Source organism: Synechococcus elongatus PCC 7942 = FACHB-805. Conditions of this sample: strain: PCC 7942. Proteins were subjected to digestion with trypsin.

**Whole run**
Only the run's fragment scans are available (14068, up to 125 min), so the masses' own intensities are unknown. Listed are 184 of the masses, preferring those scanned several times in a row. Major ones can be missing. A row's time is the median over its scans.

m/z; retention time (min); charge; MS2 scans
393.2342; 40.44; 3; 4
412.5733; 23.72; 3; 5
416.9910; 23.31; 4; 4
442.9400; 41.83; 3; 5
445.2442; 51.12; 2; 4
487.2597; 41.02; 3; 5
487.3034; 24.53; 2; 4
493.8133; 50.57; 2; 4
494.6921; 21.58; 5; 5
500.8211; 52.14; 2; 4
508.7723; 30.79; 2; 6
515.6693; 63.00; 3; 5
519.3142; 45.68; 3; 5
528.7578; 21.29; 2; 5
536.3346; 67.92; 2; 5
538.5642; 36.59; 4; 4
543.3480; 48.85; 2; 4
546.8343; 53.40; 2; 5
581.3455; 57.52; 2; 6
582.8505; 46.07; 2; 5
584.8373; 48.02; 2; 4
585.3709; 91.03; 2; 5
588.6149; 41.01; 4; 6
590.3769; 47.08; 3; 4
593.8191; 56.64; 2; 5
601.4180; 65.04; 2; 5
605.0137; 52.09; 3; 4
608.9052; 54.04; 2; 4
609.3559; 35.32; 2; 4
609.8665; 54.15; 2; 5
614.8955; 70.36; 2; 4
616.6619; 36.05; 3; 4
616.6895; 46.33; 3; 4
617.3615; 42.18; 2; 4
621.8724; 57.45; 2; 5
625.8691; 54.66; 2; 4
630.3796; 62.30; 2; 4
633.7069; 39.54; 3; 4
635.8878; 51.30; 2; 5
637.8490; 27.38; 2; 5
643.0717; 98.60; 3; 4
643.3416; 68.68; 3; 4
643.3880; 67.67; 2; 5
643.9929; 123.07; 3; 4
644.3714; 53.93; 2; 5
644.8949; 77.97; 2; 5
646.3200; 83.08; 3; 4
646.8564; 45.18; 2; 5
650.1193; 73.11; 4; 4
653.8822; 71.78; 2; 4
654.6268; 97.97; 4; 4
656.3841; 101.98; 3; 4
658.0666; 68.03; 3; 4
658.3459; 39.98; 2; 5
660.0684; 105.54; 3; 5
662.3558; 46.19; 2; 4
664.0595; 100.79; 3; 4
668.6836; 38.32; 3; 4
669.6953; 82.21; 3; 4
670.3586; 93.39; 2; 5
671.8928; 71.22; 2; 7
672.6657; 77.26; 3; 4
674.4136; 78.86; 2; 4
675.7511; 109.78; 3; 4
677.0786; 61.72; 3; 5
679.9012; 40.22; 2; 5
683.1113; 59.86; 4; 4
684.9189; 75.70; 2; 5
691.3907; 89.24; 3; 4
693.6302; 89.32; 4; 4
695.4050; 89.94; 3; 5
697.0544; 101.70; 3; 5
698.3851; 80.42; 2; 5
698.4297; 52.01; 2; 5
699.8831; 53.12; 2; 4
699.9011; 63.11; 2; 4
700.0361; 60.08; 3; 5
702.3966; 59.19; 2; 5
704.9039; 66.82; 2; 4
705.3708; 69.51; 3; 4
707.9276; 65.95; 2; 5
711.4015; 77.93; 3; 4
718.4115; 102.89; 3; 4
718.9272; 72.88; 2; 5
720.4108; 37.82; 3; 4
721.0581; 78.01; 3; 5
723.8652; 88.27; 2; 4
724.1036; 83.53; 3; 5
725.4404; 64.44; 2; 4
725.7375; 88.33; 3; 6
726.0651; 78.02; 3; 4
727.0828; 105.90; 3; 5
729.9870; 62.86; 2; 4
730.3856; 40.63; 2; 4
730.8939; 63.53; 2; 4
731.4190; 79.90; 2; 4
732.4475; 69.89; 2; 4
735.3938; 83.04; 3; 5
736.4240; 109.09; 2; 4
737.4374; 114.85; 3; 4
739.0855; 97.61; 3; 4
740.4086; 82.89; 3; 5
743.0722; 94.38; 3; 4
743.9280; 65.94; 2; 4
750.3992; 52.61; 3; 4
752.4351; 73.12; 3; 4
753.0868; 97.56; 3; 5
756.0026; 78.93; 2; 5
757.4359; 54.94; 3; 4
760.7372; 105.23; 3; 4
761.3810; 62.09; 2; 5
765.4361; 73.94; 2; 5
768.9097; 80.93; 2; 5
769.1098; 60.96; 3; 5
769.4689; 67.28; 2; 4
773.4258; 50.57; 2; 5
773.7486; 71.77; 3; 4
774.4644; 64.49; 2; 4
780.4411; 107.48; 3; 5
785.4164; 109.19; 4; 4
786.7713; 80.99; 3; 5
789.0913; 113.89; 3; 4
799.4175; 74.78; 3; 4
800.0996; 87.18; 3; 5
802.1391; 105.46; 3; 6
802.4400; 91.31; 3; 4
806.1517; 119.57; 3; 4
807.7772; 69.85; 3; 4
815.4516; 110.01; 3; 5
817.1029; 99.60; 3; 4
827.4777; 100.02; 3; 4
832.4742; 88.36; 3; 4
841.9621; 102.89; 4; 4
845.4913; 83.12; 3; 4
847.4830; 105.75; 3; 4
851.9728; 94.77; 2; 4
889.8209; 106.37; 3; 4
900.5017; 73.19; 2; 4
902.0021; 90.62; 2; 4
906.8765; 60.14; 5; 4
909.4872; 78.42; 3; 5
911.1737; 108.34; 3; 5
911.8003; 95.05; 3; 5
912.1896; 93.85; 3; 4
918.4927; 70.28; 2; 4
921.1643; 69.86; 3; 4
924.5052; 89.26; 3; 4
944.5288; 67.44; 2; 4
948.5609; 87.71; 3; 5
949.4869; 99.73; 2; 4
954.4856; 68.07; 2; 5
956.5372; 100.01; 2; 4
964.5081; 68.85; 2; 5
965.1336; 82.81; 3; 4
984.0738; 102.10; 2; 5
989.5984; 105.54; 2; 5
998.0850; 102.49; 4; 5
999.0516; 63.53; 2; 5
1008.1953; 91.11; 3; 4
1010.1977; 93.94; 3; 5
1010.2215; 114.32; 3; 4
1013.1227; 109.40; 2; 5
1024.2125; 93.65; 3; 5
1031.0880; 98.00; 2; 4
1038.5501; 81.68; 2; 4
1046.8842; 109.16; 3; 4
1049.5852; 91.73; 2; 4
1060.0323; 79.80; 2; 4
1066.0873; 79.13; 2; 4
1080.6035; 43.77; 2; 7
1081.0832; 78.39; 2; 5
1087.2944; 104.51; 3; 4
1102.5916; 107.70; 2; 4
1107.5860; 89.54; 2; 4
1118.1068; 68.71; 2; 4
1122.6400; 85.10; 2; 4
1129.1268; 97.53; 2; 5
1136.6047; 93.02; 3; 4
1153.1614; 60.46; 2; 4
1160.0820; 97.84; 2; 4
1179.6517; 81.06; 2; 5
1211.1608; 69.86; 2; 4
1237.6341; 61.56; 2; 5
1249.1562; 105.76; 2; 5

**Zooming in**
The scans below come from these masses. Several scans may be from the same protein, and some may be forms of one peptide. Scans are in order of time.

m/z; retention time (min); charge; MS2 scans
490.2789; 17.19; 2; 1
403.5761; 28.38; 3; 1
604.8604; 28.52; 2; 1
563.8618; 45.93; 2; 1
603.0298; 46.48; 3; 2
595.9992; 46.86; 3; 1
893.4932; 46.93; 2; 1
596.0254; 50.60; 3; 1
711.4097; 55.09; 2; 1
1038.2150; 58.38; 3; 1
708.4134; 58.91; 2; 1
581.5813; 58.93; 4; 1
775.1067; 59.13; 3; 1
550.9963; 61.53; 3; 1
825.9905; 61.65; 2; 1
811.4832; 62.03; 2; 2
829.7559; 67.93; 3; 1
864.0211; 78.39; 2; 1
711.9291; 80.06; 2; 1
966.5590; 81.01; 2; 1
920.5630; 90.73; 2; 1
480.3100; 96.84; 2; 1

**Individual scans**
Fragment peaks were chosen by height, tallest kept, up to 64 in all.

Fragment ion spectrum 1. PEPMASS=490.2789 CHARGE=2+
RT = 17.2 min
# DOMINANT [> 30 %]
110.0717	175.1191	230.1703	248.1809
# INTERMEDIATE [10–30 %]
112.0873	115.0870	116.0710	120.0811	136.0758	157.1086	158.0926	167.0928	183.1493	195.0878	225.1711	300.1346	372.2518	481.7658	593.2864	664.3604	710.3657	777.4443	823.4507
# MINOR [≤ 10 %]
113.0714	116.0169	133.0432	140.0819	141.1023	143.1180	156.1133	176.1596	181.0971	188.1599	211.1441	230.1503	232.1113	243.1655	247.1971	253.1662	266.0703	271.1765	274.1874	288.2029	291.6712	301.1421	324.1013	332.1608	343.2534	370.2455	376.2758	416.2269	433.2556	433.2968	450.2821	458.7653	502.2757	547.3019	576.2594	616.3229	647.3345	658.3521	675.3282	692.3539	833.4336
Fragment matches:
  175.1191 y1+ +R
  288.2029 y2+ +L
  547.3019 y4+ +C[Carbamidomethyl]V
  710.3657 y5+ +Y
  823.4507 y6+ +I
  433.2556 b3+ +RIY
  593.2864 b4+ +C[Carbamidomethyl]
  692.3539 b5+ +V
  157.1086 y1-H2O+
  158.0926 y1-NH3+
  271.1765 y2-NH3+
  370.2455 y3-NH3+
  253.1662 b2-NH3+
  416.2269 b3-NH3+
  576.2594 b4-NH3+
  675.3282 b5-NH3+
  664.3604 a5+
  481.7658 prec-NH3++
  112.0873 imm(R-NH3)
  133.0432 imm(C(cam))
  136.0758 imm(Y)
Ranking:
  RIYC[Carbamidomethyl]VLR - firm

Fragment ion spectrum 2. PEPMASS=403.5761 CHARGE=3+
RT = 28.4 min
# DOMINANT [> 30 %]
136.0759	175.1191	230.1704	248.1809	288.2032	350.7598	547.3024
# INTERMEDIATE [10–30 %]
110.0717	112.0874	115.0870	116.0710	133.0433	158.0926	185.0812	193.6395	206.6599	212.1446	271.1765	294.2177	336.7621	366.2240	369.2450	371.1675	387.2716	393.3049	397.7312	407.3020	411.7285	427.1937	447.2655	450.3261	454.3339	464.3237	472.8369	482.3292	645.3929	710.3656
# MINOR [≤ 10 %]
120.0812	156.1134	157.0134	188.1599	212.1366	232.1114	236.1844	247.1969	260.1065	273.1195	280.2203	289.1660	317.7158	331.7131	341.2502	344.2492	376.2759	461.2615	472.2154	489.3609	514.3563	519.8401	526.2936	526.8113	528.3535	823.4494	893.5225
Compared with scan 1, the neutral mass is about 229.16 Da heavier. The peaks in common include scan 1's y1+, y2+, y4+, y5+ and y6+.
Fragment matches:
  175.1191 y1+ +R
  288.2032 y2+ +L
  387.2716 y3+ +V
  547.3024 y4+ +C[Carbamidomethyl]
  710.3656 y5+ +Y
  823.4494 y6+ +I
  193.6395 b1++ +[TMT6plex]-R
  331.7131 b3++ +IY
  411.7285 b4++ +C[Carbamidomethyl]
  461.2615 b5++ +V
  158.0926 y1-NH3+
  271.1765 y2-NH3+
  482.3292 b2-NH3+
  645.3929 b3-NH3+
  112.0874 imm(R-NH3)
  133.0433 imm(C(cam))
  136.0759 imm(Y)
  230.1704 tag ion
Ranking:
  [TMT6plex]-RIYC[Carbamidomethyl]VLR - firm

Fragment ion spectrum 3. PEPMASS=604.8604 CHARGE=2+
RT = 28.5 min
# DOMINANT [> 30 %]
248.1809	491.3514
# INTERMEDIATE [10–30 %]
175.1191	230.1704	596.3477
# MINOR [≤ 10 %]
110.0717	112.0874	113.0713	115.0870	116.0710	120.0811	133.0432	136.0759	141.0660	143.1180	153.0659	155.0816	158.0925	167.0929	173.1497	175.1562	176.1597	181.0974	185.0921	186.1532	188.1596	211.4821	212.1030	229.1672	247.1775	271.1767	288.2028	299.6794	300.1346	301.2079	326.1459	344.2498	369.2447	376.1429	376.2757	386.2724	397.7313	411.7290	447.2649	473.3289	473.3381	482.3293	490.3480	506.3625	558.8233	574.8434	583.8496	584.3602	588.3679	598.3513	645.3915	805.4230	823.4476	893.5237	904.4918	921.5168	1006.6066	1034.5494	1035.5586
The same neutral mass as scan 2, at another charge and at about the same time. Shared peaks include that scan's b4++, y1+, y2+ and y6+.
Fragment matches:
  175.1191 y1+ +R
  288.2028 y2+ +L
  823.4476 y6+
  386.2724 b1+ +[TMT6plex]-R
  411.7290 b4++ +IYC[Carbamidomethyl]
  921.5168 b5+ +V
  158.0925 y1-NH3+
  271.1767 y2-NH3+
  482.3293 b2-NH3+
  645.3915 b3-NH3+
  805.4230 b4-NH3+
  904.4918 b5-NH3+
  893.5237 a5+
  596.3477 prec-NH3++
  112.0874 imm(R-NH3)
  133.0432 imm(C(cam))
  136.0759 imm(Y)
  230.1704 tag ion
Ranking:
  [TMT6plex]-RIYC[Carbamidomethyl]VLR - good

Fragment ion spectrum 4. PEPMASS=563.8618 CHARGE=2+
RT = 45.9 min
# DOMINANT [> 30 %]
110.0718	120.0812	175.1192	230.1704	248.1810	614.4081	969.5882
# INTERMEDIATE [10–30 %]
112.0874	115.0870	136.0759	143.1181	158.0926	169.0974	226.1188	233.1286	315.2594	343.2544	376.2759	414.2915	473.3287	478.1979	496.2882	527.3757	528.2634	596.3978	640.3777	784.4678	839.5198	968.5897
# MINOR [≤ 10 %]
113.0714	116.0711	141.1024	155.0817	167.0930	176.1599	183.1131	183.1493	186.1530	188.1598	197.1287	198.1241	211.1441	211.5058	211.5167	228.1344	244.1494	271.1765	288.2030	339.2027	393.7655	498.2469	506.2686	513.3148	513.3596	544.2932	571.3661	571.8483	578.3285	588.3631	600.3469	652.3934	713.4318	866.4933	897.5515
Fragment matches:
  175.1192 y1+ +R
  288.2030 y2+ +I
  513.3148 y4+ +PQ
  600.3469 y5+ +S
  713.4318 y6+ +I
  784.4678 y7+ +A
  343.2544 b1+ +[TMT6plex]-L
  414.2915 b2+ +A
  527.3757 b3+ +I
  614.4081 b4+ +S
  839.5198 b6+ +PQ
  158.0926 y1-NH3+
  271.1765 y2-NH3+
  496.2882 y4-NH3+
  596.3978 b4-H2O+
  315.2594 a1+
  339.2027 PQI internal
  112.0874 imm(R-NH3)
  230.1704 tag ion
Ranking:
  [TMT6plex]-LAISPQIR - firm

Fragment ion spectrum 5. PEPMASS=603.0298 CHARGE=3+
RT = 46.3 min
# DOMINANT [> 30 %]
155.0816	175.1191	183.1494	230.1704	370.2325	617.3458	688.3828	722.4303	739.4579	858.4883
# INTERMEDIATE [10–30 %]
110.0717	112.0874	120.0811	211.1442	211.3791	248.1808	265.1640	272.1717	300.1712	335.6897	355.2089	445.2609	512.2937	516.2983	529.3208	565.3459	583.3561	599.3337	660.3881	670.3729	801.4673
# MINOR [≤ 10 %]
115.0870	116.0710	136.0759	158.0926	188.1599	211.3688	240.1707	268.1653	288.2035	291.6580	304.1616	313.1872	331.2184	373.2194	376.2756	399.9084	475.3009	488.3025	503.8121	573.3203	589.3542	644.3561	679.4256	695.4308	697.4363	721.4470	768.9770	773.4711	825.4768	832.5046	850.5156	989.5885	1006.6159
Fragment matches:
  175.1191 y1+ +R
  529.3208 y4+ +PTR
  265.1640 y4++
  739.4579 y6+ +PL
  370.2325 y6++
  475.3009 y8++ +PI
  1006.6159 y9+ +G
  503.8121 y9++
  331.2184 b1+ +[TMT6plex]-T
  445.2609 b2+ +N
  516.2983 b3+ +A
  617.3458 b4+ +T
  688.3828 b5+ +A
  801.4673 b6+ +I
  858.4883 b7+ +G
  158.0926 y1-NH3+
  512.2937 y4-NH3+
  721.4470 y6-H2O+
  722.4303 y6-NH3+
  989.5885 y9-NH3+
  599.3337 b4-H2O+
  670.3729 b5-H2O+
  488.3025 a3+
  589.3542 a4+
  660.3881 a5+
  773.4711 a6+
  155.0816 GP internal
  183.1494 PI-CO internal
  211.1442 PI internal
  268.1653 IGP internal
  355.2089 PTR internal
  565.3459 PLPTR internal
  112.0874 imm(R-NH3)
  230.1704 tag ion
Ranking:
  [TMT6plex]-TNATAIGPIPLPTRR - firm

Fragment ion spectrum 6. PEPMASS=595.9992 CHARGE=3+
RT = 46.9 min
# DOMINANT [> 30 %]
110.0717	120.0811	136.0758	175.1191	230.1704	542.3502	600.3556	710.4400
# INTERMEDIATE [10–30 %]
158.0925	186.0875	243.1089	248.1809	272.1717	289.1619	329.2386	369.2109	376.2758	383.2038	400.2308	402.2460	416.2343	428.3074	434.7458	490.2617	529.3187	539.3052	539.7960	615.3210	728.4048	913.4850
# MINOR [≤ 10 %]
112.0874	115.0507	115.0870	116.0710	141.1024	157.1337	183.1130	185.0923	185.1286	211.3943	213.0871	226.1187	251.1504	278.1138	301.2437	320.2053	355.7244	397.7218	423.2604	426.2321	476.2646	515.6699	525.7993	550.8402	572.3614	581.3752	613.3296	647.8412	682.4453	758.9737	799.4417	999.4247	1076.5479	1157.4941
Fragment matches:
  175.1191 y1+ +R
  400.2308 y3+ +PQ
  615.3210 y5+ +SQ
  728.4048 y6+ +L
  799.4417 y7+ +A
  913.4850 y8+ +N
  1076.5479 y9+ +Y
  329.2386 b1+ +[TMT6plex]-V
  428.3074 b2+ +V
  542.3502 b3+ +N
  710.4400 b5+ +PA
  158.0925 y1-NH3+
  383.2038 y3-NH3+
  301.2437 a1+
  682.4453 a5+
  426.2321 LSQP internal
  112.0874 imm(R-NH3)
  136.0758 imm(Y)
  230.1704 tag ion
Ranking:
  [TMT6plex]-VVNPAYNALSQPQR - firm

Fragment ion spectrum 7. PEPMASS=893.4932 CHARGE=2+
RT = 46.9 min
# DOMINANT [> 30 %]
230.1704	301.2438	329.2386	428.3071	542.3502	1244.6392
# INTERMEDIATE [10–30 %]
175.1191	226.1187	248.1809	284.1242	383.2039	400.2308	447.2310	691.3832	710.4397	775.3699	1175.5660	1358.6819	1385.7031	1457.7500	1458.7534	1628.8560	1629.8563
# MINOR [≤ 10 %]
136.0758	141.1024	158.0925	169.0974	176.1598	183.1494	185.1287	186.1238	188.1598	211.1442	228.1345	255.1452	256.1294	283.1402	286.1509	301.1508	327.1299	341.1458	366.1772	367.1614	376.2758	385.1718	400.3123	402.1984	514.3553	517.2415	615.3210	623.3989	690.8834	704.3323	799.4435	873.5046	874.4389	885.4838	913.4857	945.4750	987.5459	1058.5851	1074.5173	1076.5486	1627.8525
The same neutral mass as scan 6, in a different charge state and at about the same time. The peaks in common include that scan's b3+, b5+, y1+, y3+, y5+, y7+, y8+ and y9+.
Fragment matches:
  175.1191 y1+ +R
  400.2308 y3+ +PQ
  615.3210 y5+ +SQ
  799.4435 y7+ +AL
  913.4857 y8+ +N
  1076.5486 y9+ +Y
  1244.6392 y11+ +PA
  1358.6819 y12+ +N
  1457.7500 y13+ +V
  329.2386 b1+ +[TMT6plex]-V
  428.3071 b2+ +V
  542.3502 b3+ +N
  710.4397 b5+ +PA
  873.5046 b6+ +Y
  987.5459 b7+ +N
  1058.5851 b8+ +A
  158.0925 y1-NH3+
  286.1509 y2-NH3+
  383.2039 y3-NH3+
  301.2438 a1+
  400.3123 a2+
  514.3553 a3+
  141.1024 PA-CO internal
  169.0974 PA internal
  185.1287 AL internal
  226.1187 QP internal
  283.1402 NPA internal
  517.2415 PAYNA internal
  136.0758 imm(Y)
  230.1704 tag ion
  1458.7534 y13+ 13C
Ranking:
  [TMT6plex]-VVNPAYNALSQPQR - firm

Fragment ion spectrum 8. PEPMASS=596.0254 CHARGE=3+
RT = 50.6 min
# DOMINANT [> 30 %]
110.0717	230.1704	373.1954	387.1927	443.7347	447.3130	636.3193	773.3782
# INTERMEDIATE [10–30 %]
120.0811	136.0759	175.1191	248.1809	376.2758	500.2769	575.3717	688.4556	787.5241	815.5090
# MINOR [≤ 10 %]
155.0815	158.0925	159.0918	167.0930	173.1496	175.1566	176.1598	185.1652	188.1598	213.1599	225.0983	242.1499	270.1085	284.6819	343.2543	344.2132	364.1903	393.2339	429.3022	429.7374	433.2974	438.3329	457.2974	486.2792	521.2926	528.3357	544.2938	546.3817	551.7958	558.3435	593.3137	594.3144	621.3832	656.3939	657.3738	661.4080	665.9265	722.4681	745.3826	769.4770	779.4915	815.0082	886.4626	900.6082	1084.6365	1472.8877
Fragment matches:
  376.2758 y1+ +K[TMT6plex]
  447.3130 y2+ +A
  575.3717 y3+ +Q
  688.4556 y4+ +L
  787.5241 y5+ +V
  900.6082 y6+ +L
  393.2339 b1+ +[TMT6plex]-Y
  521.2926 b2+ +Q
  636.3193 b3+ +D
  773.3782 b4+ +H
  387.1927 b4++
  886.4626 b5+ +L
  443.7347 b5++
  500.2769 b6++ +L
  429.3022 y2-H2O+
  558.3435 y3-NH3+
  745.3826 a4+
  185.1652 LV-CO internal
  213.1599 LV internal
  242.1499 LQ internal
  110.0717 imm(H)
  136.0759 imm(Y)
  230.1704 tag ion
Ranking:
  [TMT6plex]-YQDHLLVLQAK[TMT6plex] - firm
Probable co-eluting peptide: [TMT6plex]-NLAQIK[TMT6plex]DLGK[TMT6plex] [z=3] - y2+ 433.2974, b2+ 457.2974, b3+ 528.3357, y3+ 546.3817, b4+ 656.3939, y4+ 661.4080, b5+ 769.4770

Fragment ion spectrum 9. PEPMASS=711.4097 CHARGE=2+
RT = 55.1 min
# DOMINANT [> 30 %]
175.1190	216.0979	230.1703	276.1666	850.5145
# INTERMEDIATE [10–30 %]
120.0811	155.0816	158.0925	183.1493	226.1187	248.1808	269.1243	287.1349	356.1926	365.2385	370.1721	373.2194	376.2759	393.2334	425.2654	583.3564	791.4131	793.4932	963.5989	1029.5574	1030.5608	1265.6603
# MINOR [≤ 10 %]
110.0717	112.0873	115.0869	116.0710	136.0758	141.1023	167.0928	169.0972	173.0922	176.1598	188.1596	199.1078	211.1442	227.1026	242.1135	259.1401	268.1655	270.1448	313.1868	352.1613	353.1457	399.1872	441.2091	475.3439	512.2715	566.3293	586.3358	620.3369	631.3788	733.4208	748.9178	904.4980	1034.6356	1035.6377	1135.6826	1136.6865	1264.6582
Fragment matches:
  175.1190 y1+ +R
  276.1666 y2+ +T
  373.2194 y3+ +P
  583.3564 y5+ +PL
  793.4932 y7+ +PI
  850.5145 y8+ +G
  963.5989 y9+ +I
  1034.6356 y10+ +A
  1135.6826 y11+ +T
  216.0979 b2+ +TN
  287.1349 b3+ +A
  158.0925 y1-NH3+
  356.1926 y3-NH3+
  566.3293 y5-NH3+
  269.1243 b3-H2O+
  370.1721 b4-H2O+
  441.2091 b5-H2O+
  259.1401 a3+
  268.1655 IGP internal
  112.0873 imm(R-NH3)
  1035.6377 y10+ 13C
  1136.6865 y11+ 13C
Ranking:
  TNATAIGPIPLPTR - firm

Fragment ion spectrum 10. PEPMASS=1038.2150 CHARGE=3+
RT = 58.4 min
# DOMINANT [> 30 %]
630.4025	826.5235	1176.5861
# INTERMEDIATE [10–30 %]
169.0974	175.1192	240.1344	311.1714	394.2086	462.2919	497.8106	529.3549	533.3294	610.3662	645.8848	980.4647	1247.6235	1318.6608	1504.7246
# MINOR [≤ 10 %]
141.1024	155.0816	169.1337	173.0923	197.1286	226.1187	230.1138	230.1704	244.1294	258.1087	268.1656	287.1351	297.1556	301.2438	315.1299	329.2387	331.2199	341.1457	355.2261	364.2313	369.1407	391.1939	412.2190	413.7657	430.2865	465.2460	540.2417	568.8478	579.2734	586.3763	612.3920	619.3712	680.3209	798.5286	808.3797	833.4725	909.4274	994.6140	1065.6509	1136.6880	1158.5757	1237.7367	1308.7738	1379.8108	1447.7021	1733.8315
Fragment matches:
  175.1192 y1+ +R
  391.1939 y3+ +SE
  579.2734 y5+ +ST
  680.3209 y6+ +T
  808.3797 y8+ +GA
  909.4274 y9+ +T
  980.4647 y10+ +A
  1176.5861 y12+ +PV
  1247.6235 y13+ +A
  1318.6608 y14+ +A
  1447.7021 y15+ +E
  1504.7246 y16+ +G
  1733.8315 y18+ +TQ
  329.2387 b1+ +[TMT6plex]-V
  430.2865 b2+ +T
  529.3549 b3+ +V
  630.4025 b4+ +T
  826.5235 b6+ +PV
  994.6140 b8+ +PA
  1065.6509 b9+ +A
  1136.6880 b10+ +A
  1237.7367 b11+ +T
  1308.7738 b12+ +A
  1379.8108 b13+ +A
  287.1351 y2-NH3+
  1158.5757 y12-H2O+
  612.3920 b4-H2O+
  301.2438 a1+
  798.5286 a6+
  141.1024 PA-CO internal
  155.0816 AT-H2O internal
  169.0974 PA internal
  169.1337 PV-CO internal
  173.0923 AT internal
  197.1286 PV internal
  226.1187 AAT-H2O internal
  230.1138 TQ internal
  240.1344 PAA internal
  244.1294 AAT internal
  258.1087 GEA internal
  268.1656 VPA internal
  311.1714 PAAA internal
  315.1299 QGE internal
  412.2190 PAAAT internal
  230.1704 tag ion
Ranking:
  [TMT6plex]-VTVTPVPAAATAATQGEAAPVATGATSTSER - firm

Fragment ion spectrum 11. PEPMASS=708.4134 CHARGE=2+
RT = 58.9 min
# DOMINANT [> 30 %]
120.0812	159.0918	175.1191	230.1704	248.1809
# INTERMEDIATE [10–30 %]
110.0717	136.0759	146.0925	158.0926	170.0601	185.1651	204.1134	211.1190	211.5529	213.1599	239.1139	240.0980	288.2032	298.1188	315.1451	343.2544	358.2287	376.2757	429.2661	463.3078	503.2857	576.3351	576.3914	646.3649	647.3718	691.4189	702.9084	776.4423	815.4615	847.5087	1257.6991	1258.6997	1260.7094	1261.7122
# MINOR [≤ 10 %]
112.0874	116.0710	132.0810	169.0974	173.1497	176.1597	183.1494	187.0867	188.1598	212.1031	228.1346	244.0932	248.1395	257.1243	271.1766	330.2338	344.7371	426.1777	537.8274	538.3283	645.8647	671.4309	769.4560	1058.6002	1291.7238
Fragment matches:
  175.1191 y1+ +R
  288.2032 y2+ +L
  769.4560 y7+
  1058.6002 y10+ +AFA
  358.2287 b1+ +[TMT6plex]-Q
  429.2661 b2+ +A
  576.3351 b3+ +F
  647.3718 b4+ +A
  815.4615 b6+ +PA
  158.0926 y1-NH3+
  271.1766 y2-NH3+
  330.2338 a1+
  112.0874 imm(R-NH3)
  120.0812 imm(F)
  230.1704 tag ion
Ranking:
  [TMT6plex]-QAFAPAIAELR - firm

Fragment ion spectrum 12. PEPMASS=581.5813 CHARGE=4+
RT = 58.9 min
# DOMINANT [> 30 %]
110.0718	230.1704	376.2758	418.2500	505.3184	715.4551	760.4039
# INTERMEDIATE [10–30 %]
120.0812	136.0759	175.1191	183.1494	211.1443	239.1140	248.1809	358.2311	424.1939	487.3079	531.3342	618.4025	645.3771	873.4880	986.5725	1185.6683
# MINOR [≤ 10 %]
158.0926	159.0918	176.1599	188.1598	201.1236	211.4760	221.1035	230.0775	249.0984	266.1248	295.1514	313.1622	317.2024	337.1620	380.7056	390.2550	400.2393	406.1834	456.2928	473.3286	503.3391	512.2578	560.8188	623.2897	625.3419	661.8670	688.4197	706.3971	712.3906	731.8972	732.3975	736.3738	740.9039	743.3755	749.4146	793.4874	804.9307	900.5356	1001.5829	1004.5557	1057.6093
Fragment matches:
  376.2758 y1+ +K[TMT6plex]
  505.3184 y2+ +E
  618.4025 y3+ +L
  715.4551 y4+ +P
  358.2311 y4++
  900.5356 y6+ +GQ
  1001.5829 y7+ +T
  317.2024 b1+ +[TMT6plex]-S
  418.2500 b2+ +T
  531.3342 b3+ +L
  645.3771 b4+ +N
  760.4039 b5+ +D
  873.4880 b6+ +L
  986.5725 b7+ +L
  1057.6093 b8+ +A
  1185.6683 b9+ +Q
  661.8670 b10++ +H
  712.3906 b11++ +T
  740.9039 b12++ +G
  804.9307 b13++ +Q
  487.3079 y2-H2O+
  560.8188 y8-H2O++
  625.3419 y9-NH3++
  400.2393 b2-H2O+
  743.3755 b5-NH3+
  731.8972 b12-H2O++
  390.2550 a2+
  503.3391 a3+
  183.1494 PL-CO internal
  211.1443 PL internal
  221.1035 HT-H2O internal
  230.0775 ND internal
  239.1140 HT internal
  266.1248 QH internal
  337.1620 AQH internal
  424.1939 QHTG internal
  110.0718 imm(H)
  230.1704 tag ion
  732.3975 b12-H2O++ 13C
Ranking:
  [TMT6plex]-STLNDLLAQHTGQPLEK[TMT6plex] - firm

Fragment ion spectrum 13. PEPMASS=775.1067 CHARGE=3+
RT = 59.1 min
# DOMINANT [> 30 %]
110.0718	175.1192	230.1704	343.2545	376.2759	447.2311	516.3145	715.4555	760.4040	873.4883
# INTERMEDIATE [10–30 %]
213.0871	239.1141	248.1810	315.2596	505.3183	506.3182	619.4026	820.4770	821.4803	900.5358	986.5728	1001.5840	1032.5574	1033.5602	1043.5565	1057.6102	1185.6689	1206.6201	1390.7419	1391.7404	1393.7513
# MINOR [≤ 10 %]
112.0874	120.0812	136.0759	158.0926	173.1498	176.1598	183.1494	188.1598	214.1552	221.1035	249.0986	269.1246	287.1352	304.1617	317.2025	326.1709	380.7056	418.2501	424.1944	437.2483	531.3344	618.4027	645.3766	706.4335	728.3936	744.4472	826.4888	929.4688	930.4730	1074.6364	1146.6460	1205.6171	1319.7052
Same neutral mass as scan 12, in a different charge state and at about the same time. Recurring here: scan 12's b8+, b9+, y1+, y2+, y3+, y4+, y6+ and y7+.
Fragment matches:
  376.2759 y1+ +K[TMT6plex]
  505.3183 y2+ +E
  618.4027 y3+ +L
  715.4555 y4+ +P
  900.5358 y6+ +GQ
  1001.5840 y7+ +T
  317.2025 b1+ +[TMT6plex]-S
  418.2501 b2+ +T
  531.3344 b3+ +L
  645.3766 b4+ +N
  760.4040 b5+ +D
  873.4883 b6+ +L
  986.5728 b7+ +L
  1057.6102 b8+ +A
  1185.6689 b9+ +Q
  826.4888 y5-NH3+
  269.1246 TGQ-H2O internal
  287.1352 TGQ internal
  424.1944 QHTG internal
  110.0718 imm(H)
  230.1704 tag ion
Ranking:
  [TMT6plex]-STLNDLLAQHTGQPLEK[TMT6plex] - firm

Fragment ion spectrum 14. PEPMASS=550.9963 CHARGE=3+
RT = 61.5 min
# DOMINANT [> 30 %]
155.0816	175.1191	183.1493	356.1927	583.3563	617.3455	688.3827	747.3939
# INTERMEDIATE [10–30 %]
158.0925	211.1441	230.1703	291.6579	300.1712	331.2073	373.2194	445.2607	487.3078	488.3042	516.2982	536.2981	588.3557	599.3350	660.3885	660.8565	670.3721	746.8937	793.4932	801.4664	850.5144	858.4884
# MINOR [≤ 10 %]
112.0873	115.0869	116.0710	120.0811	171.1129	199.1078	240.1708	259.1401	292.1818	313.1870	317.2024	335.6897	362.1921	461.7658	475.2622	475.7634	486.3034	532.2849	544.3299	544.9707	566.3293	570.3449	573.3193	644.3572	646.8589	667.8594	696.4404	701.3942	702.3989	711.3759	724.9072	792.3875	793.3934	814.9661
Compared with scan 9, the neutral mass is about 229.16 Da heavier. Shared peaks include scan 9's y1+, y3+, y5+, y7+ and y8+. Shifted by that mass: scan 9's b2+ to 445.2607, b3+ to 516.2982.
Fragment matches:
  175.1191 y1+ +R
  373.2194 y3+ +PT
  486.3034 y4+ +L
  583.3563 y5+ +P
  292.1818 y5++
  696.4404 y6+ +I
  793.4932 y7+ +P
  850.5144 y8+ +G
  445.2607 b2+ +[TMT6plex]-TN
  516.2982 b3+ +A
  617.3455 b4+ +T
  688.3827 b5+ +A
  801.4664 b6+ +I
  858.4884 b7+ +G
  158.0925 y1-NH3+
  259.1401 y2-NH3+
  356.1927 y3-NH3+
  566.3293 y5-NH3+
  599.3350 b4-H2O+
  670.3721 b5-H2O+
  488.3042 a3+
  660.3885 a5+
  155.0816 GP internal
  171.1129 IG internal
  183.1493 PI-CO internal
  199.1078 PT internal
  211.1441 PI internal
  112.0873 imm(R-NH3)
  230.1703 tag ion
Ranking:
  [TMT6plex]-TNATAIGPIPLPTR - firm

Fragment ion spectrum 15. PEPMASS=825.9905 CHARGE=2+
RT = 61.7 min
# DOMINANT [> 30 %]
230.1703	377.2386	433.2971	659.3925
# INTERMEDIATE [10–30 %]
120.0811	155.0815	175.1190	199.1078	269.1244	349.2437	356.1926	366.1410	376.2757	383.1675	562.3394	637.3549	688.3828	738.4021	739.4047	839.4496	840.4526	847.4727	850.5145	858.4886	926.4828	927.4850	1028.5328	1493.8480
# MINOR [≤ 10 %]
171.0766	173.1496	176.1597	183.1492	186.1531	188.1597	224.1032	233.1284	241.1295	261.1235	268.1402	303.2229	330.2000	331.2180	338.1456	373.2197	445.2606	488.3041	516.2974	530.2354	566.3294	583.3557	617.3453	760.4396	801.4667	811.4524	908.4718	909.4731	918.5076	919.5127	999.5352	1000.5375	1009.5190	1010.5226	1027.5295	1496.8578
Same neutral mass as scan 14, at another charge and at about the same time. Shared peaks include that scan's b4+, b5+, b6+, b7+, y1+, y3+, y5+ and y8+.
Fragment matches:
  175.1190 y1+ +R
  373.2197 y3+ +PT
  583.3557 y5+ +PL
  850.5145 y8+ +GPI
  331.2180 b1+ +[TMT6plex]-T
  445.2606 b2+ +N
  516.2974 b3+ +A
  617.3453 b4+ +T
  688.3828 b5+ +A
  801.4667 b6+ +I
  858.4886 b7+ +G
  356.1926 y3-NH3+
  566.3294 y5-NH3+
  303.2229 a1+
  488.3041 a3+
  230.1703 tag ion
Ranking:
  [TMT6plex]-TNATAIGPIPLPTR - firm
Probable co-eluting peptide: [TMT6plex]-FPYTTSTPGNNFASTPEGK[TMT6plex] [z=3] - y1+ 376.2757, y2+ 433.2971, y3+ 562.3394, b3+ 637.3549, y4+ 659.3925, b4+ 738.4021, y5+ 760.4396, b5+ 839.4496, y6+ 847.4727, y7+ 918.5076, b6+ 926.4828, b7+ 1027.5295

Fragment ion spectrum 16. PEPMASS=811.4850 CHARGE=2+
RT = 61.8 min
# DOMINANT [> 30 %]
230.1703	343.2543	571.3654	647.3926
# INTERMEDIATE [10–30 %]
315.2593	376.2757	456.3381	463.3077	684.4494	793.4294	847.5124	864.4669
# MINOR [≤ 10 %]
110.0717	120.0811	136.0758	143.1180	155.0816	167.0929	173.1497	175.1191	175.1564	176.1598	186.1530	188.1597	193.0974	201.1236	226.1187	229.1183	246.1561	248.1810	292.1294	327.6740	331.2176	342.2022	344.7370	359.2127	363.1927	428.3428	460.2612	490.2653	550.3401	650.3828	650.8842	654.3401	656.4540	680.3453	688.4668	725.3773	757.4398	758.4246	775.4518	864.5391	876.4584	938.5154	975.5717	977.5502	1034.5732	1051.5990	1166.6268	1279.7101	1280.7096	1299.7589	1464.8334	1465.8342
Fragment matches:
  376.2757 y1+ +K[TMT6plex]
  463.3077 y2+ +S
  550.3401 y3+ +S
  647.3926 y4+ +P
  775.4518 y5+ +Q
  938.5154 y6+ +Y
  1051.5990 y7+ +I
  1166.6268 y8+ +D
  1279.7101 y9+ +I
  343.2543 b1+ +[TMT6plex]-I
  456.3381 b2+ +I
  571.3654 b3+ +D
  684.4494 b4+ +I
  847.5124 b5+ +Y
  975.5717 b6+ +Q
  757.4398 y5-H2O+
  758.4246 y5-NH3+
  1034.5732 y7-NH3+
  315.2593 a1+
  428.3428 a2+
  656.4540 a4+
  201.1236 ID-CO internal
  226.1187 QP internal
  229.1183 ID internal
  292.1294 YQ internal
  342.2022 IDI internal
  136.0758 imm(Y)
  230.1703 tag ion
  1280.7096 y9+ 13C
Ranking:
  [TMT6plex]-IIDIYQPSSK[TMT6plex] - firm

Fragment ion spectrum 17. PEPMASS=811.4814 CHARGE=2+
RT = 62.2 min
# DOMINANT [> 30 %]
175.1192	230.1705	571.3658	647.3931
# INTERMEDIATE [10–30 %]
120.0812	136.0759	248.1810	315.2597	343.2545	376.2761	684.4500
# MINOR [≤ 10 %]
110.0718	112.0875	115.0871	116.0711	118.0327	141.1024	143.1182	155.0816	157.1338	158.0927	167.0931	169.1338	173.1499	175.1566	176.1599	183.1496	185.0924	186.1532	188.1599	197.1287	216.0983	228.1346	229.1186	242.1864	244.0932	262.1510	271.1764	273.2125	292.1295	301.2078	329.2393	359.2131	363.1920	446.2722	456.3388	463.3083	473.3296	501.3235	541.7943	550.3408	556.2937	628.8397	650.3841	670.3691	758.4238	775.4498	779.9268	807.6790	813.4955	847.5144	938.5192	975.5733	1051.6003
The same precursor as scan 16 and at about the same time. The peaks in common include scan 16's b6+, y1+, y2+, y3+, y4+, y5+, y6+ and y7+.
Fragment matches:
  376.2761 y1+ +K[TMT6plex]
  463.3083 y2+ +S
  550.3408 y3+ +S
  647.3931 y4+ +P
  775.4498 y5+ +Q
  938.5192 y6+ +Y
  1051.6003 y7+ +I
  343.2545 b1+ +[TMT6plex]-I
  456.3388 b2+ +I
  571.3658 b3+ +D
  684.4500 b4+ +I
  847.5144 b5+ +Y
  975.5733 b6+ +Q
  758.4238 y5-NH3+
  315.2597 a1+
  136.0759 imm(Y)
  230.1705 tag ion
Ranking:
  [TMT6plex]-IIDIYQPSSK[TMT6plex] - firm

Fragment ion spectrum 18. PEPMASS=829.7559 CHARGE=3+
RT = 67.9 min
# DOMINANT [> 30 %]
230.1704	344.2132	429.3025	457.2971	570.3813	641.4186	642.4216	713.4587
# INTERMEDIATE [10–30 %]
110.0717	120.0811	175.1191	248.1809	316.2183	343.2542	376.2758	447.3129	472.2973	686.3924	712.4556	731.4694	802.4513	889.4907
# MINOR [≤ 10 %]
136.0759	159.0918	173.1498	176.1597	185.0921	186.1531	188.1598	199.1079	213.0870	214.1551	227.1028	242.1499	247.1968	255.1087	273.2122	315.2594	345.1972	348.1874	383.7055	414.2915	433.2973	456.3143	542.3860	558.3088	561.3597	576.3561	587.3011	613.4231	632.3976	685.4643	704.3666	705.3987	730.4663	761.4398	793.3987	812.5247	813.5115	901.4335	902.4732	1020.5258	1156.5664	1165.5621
Fragment matches:
  376.2758 y1+ +K[TMT6plex]
  447.3129 y2+ +A
  576.3561 y3+ +E
  705.3987 y4+ +E
  802.4513 y5+ +P
  889.4907 y6+ +S
  1020.5258 y7+ +M
  793.3987 y11++
  901.4335 y13++ +TD
  343.2542 b1+ +[TMT6plex]-I
  472.2973 b2+ +E
  686.3924 b4+ +VD
  902.4732 b6+ +TD
  587.3011 b8++ +RD
  429.3025 y2-H2O+
  1156.5664 b8-NH3+
  315.2594 a1+
  120.0811 imm(F)
  230.1704 tag ion
Ranking:
  [TMT6plex]-IEVDTDRDFFMSPEEAK[TMT6plex] - firm

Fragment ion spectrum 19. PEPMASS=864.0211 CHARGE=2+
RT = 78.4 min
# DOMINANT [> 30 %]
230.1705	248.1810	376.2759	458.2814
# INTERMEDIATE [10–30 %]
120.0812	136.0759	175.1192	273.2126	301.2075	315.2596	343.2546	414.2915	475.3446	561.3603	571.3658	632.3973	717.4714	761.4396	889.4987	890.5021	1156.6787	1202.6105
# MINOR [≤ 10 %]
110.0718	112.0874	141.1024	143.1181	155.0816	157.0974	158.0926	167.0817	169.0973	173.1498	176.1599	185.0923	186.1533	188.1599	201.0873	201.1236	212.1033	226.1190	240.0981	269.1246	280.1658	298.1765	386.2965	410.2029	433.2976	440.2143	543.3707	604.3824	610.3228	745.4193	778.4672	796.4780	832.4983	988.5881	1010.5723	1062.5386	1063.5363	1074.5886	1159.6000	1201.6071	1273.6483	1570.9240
Fragment matches:
  376.2759 y1+ +K[TMT6plex]
  475.3446 y2+ +V
  604.3824 y3+ +E
  717.4714 y4+ +I
  832.4983 y5+ +D
  988.5881 y7+ +GV
  1156.6787 y9+ +PA
  343.2546 b1+ +[TMT6plex]-L
  458.2814 b2+ +D
  571.3658 b3+ +L
  796.4780 b6+ +PAG
  1010.5723 b8+ +VD
  778.4672 b6-H2O+
  315.2596 a1+
  543.3707 a3+
  226.1190 PAG internal
  440.2143 PAGVD internal
  230.1705 tag ion
Ranking:
  [TMT6plex]-LDLPAGVDIEVK[TMT6plex] - firm

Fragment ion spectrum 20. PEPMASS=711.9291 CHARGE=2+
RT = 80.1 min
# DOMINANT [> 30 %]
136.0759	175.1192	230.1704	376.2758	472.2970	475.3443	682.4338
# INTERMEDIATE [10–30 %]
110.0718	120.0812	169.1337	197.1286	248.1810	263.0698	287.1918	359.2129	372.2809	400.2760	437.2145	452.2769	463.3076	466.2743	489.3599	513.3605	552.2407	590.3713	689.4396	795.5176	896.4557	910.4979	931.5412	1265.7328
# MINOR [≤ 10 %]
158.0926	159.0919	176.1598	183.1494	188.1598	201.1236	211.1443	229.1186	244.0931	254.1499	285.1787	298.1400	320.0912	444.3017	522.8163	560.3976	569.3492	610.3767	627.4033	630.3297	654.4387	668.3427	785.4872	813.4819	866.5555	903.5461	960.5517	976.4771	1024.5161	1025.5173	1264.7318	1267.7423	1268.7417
Fragment matches:
  376.2758 y1+ +K[TMT6plex]
  463.3076 y2+ +S
  610.3767 y3+ +F
  910.4979 y6+ +GGW
  287.1918 b1+ +[TMT6plex]-G
  400.2760 b2+ +L
  513.3605 b3+ +L
  627.4033 b5+ +GG
  813.4819 b6+ +W
  960.5517 b7+ +F
  372.2809 a2+
  785.4872 a6+
  120.0812 imm(F)
  159.0919 imm(W)
  230.1704 tag ion
Ranking:
  [TMT6plex]-GLLGGWFSK[TMT6plex] - firm
Probable co-eluting peptide: [TMT6plex]-EIPILASAM[Oxidation]DGVVDVK[TMT6plex] [z=3] - b2+ 472.2970, y2+ 475.3443, b3+ 569.3492, y3+ 590.3713, b4+ 682.4338, y4+ 689.4396, b5+ 795.5176, b6+ 866.5555

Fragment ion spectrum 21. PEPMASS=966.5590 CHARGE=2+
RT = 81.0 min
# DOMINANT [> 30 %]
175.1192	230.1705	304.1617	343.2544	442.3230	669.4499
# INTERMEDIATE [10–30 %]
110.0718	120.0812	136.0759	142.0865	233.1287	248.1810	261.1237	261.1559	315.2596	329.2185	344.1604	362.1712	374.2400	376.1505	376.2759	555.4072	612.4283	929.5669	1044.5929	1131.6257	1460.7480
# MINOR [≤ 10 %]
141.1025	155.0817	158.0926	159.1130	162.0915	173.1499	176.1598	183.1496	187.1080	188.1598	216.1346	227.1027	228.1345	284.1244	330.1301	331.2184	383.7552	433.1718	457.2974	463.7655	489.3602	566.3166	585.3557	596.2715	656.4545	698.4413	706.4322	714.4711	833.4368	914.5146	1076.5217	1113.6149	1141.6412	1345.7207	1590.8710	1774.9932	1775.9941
Fragment matches:
  175.1192 y1+ +R
  343.2544 b1+ +[TMT6plex]-I
  457.2974 b2+ +N
  585.3557 b3+ +Q
  698.4413 b4+ +L
  914.5146 b6+ +SE
  1141.6412 b8+ +LN
  158.0926 y1-NH3+
  315.2596 a1+
  136.0759 imm(Y)
  230.1705 tag ion
Ranking:
  [TMT6plex]-INQLSELNLVYLQR - firm

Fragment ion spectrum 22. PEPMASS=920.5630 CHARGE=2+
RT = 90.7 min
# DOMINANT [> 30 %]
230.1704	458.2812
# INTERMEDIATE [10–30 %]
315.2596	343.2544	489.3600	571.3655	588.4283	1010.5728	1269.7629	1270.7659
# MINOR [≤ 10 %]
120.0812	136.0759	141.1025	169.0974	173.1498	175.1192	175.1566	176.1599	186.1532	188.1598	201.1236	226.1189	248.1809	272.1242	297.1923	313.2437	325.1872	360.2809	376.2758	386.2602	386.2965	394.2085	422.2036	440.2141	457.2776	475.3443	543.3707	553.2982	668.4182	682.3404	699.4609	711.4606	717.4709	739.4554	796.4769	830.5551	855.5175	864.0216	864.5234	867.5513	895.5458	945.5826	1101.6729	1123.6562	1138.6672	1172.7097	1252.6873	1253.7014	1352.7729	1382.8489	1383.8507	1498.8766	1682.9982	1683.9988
Compared with scan 19, the neutral mass is about 113.08 Da heavier. Recurring here: scan 19's b1+, b2+, b3+, b6+ and b8+. Shifted by that mass: that scan's y1+ to 489.3600 (y2+ here), y2+ to 588.4283 (y3+ here), y3+ to 717.4709 (y4+ here), y4+ to 830.5551 (y5+ here), y5+ to 945.5826 (y6+ here).
Fragment matches:
  489.3600 y2+ +K[TMT6plex]L
  588.4283 y3+ +V
  717.4709 y4+ +E
  830.5551 y5+ +I
  945.5826 y6+ +D
  1101.6729 y8+ +GV
  1172.7097 y9+ +A
  1269.7629 y10+ +P
  1382.8489 y11+ +L
  343.2544 b1+ +[TMT6plex]-L
  458.2812 b2+ +D
  571.3655 b3+ +L
  668.4182 b4+ +P
  739.4554 b5+ +A
  796.4769 b6+ +G
  895.5458 b7+ +V
  1010.5728 b8+ +D
  1123.6562 b9+ +I
  699.4609 y4-H2O+
  315.2596 a1+
  543.3707 a3+
  711.4606 a5+
  867.5513 a7+
  141.1025 PA-CO internal
  169.0974 PA internal
  226.1189 PAG internal
  272.1242 GVD internal
  325.1872 PAGV internal
  440.2141 PAGVD internal
  553.2982 PAGVDI internal
  230.1704 tag ion
  1270.7659 y10+ 13C
  1383.8507 y11+ 13C
Ranking:
  [TMT6plex]-LDLPAGVDIEVK[TMT6plex]L - firm

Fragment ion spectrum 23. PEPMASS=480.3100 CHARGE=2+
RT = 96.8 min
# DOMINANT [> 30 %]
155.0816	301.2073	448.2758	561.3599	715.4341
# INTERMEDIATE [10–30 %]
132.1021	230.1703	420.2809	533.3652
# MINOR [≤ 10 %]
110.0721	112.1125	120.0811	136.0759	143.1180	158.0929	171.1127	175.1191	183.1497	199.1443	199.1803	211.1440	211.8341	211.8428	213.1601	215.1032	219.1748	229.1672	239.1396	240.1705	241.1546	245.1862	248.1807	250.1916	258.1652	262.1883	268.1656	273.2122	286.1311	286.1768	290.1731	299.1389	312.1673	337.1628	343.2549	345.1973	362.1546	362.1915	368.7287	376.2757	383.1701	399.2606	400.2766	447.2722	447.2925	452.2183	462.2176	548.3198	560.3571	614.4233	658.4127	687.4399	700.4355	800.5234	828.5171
Fragment matches:
  132.1021 y1+ +I
  245.1862 y2+ +L
  399.2606 y4+ +PG
  301.2073 b1+ +[TMT6plex]-A
  448.2758 b2+ +F
  561.3599 b3+ +I
  658.4127 b4+ +P
  715.4341 b5+ +G
  828.5171 b6+ +L
  273.2122 a1+
  420.2809 a2+
  533.3652 a3+
  687.4399 a5+
  800.5234 a6+
  143.1180 GL-CO internal
  155.0816 PG internal
  171.1127 GL internal
  183.1497 IP-CO internal
  211.1440 IP internal
  268.1656 IPG internal
  120.0811 imm(F)
  230.1703 tag ion
Ranking:
  [TMT6plex]-AFIPGLI - firm

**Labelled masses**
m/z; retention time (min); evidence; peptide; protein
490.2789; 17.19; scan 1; RIYC[Carbamidomethyl]VLR; rpsJ
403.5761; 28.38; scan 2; [TMT6plex]-RIYC[Carbamidomethyl]VLR; rpsJ
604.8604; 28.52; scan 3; [TMT6plex]-RIYC[Carbamidomethyl]VLR; rpsJ
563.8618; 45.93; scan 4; [TMT6plex]-LAISPQIR; Heat shock protein DnaJ-like (Q31Q25)
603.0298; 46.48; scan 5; [TMT6plex]-TNATAIGPIPLPTRR; rpsJ
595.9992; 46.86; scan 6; [TMT6plex]-VVNPAYNALSQPQR; Heat shock protein DnaJ-like (Q31Q25)
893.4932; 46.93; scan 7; [TMT6plex]-VVNPAYNALSQPQR; Heat shock protein DnaJ-like (Q31Q25)
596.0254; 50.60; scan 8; [TMT6plex]-YQDHLLVLQAK[TMT6plex]; Heat shock protein DnaJ-like (Q31Q25)
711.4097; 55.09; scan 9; TNATAIGPIPLPTR; rpsJ
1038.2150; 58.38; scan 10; [TMT6plex]-VTVTPVPAAATAATQGEAAPVATGATSTSER; Heat shock protein DnaJ-like (Q31Q25)
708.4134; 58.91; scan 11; [TMT6plex]-QAFAPAIAELR; Heat shock protein DnaJ-like (Q31Q25)
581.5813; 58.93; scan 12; [TMT6plex]-STLNDLLAQHTGQPLEK[TMT6plex]; clpP2
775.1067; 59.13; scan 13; [TMT6plex]-STLNDLLAQHTGQPLEK[TMT6plex]; clpP2
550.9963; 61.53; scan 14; [TMT6plex]-TNATAIGPIPLPTR; rpsJ
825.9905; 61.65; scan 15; [TMT6plex]-TNATAIGPIPLPTR; rpsJ
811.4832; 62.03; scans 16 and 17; [TMT6plex]-IIDIYQPSSK[TMT6plex]; rpsJ
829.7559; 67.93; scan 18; [TMT6plex]-IEVDTDRDFFMSPEEAK[TMT6plex]; clpP2
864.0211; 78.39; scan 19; [TMT6plex]-LDLPAGVDIEVK[TMT6plex]; rpsJ
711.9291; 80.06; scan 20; [TMT6plex]-GLLGGWFSK[TMT6plex]; Heat shock protein DnaJ-like (Q31Q25)
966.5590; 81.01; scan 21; [TMT6plex]-INQLSELNLVYLQR; Heat shock protein DnaJ-like (Q31Q25)
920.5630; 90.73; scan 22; [TMT6plex]-LDLPAGVDIEVK[TMT6plex]L; rpsJ
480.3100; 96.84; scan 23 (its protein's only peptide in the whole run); [TMT6plex]-AFIPGLI; Isoprenylcysteine carboxyl methyltransferase (Q31NV5) (rests on one peptide)

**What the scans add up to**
- Scans 1, 2, 3, 5, 9, 14, 15, 16, 17, 19 and 22: 6 peptides of Small ribosomal subunit protein uS10 (rpsJ, Q31PV6). These scans cover residues 35-56, 76-85 and 93-105 of its 105 residues.
- Scans 4, 6, 7, 8, 10, 11, 20 and 21: 7 peptides of Heat shock protein DnaJ-like (Synpcc7942_0812, Q31Q25). These scans cover residues 67-91, 112-119, 144-157, 170-200, 215-225 and 296-304 of its 306 residues.
- Scans 12, 13 and 18: 2 peptides of ATP-dependent Clp protease proteolytic subunit 2 (clpP2, O34125). These scans cover residues 182-215 of its 240 residues.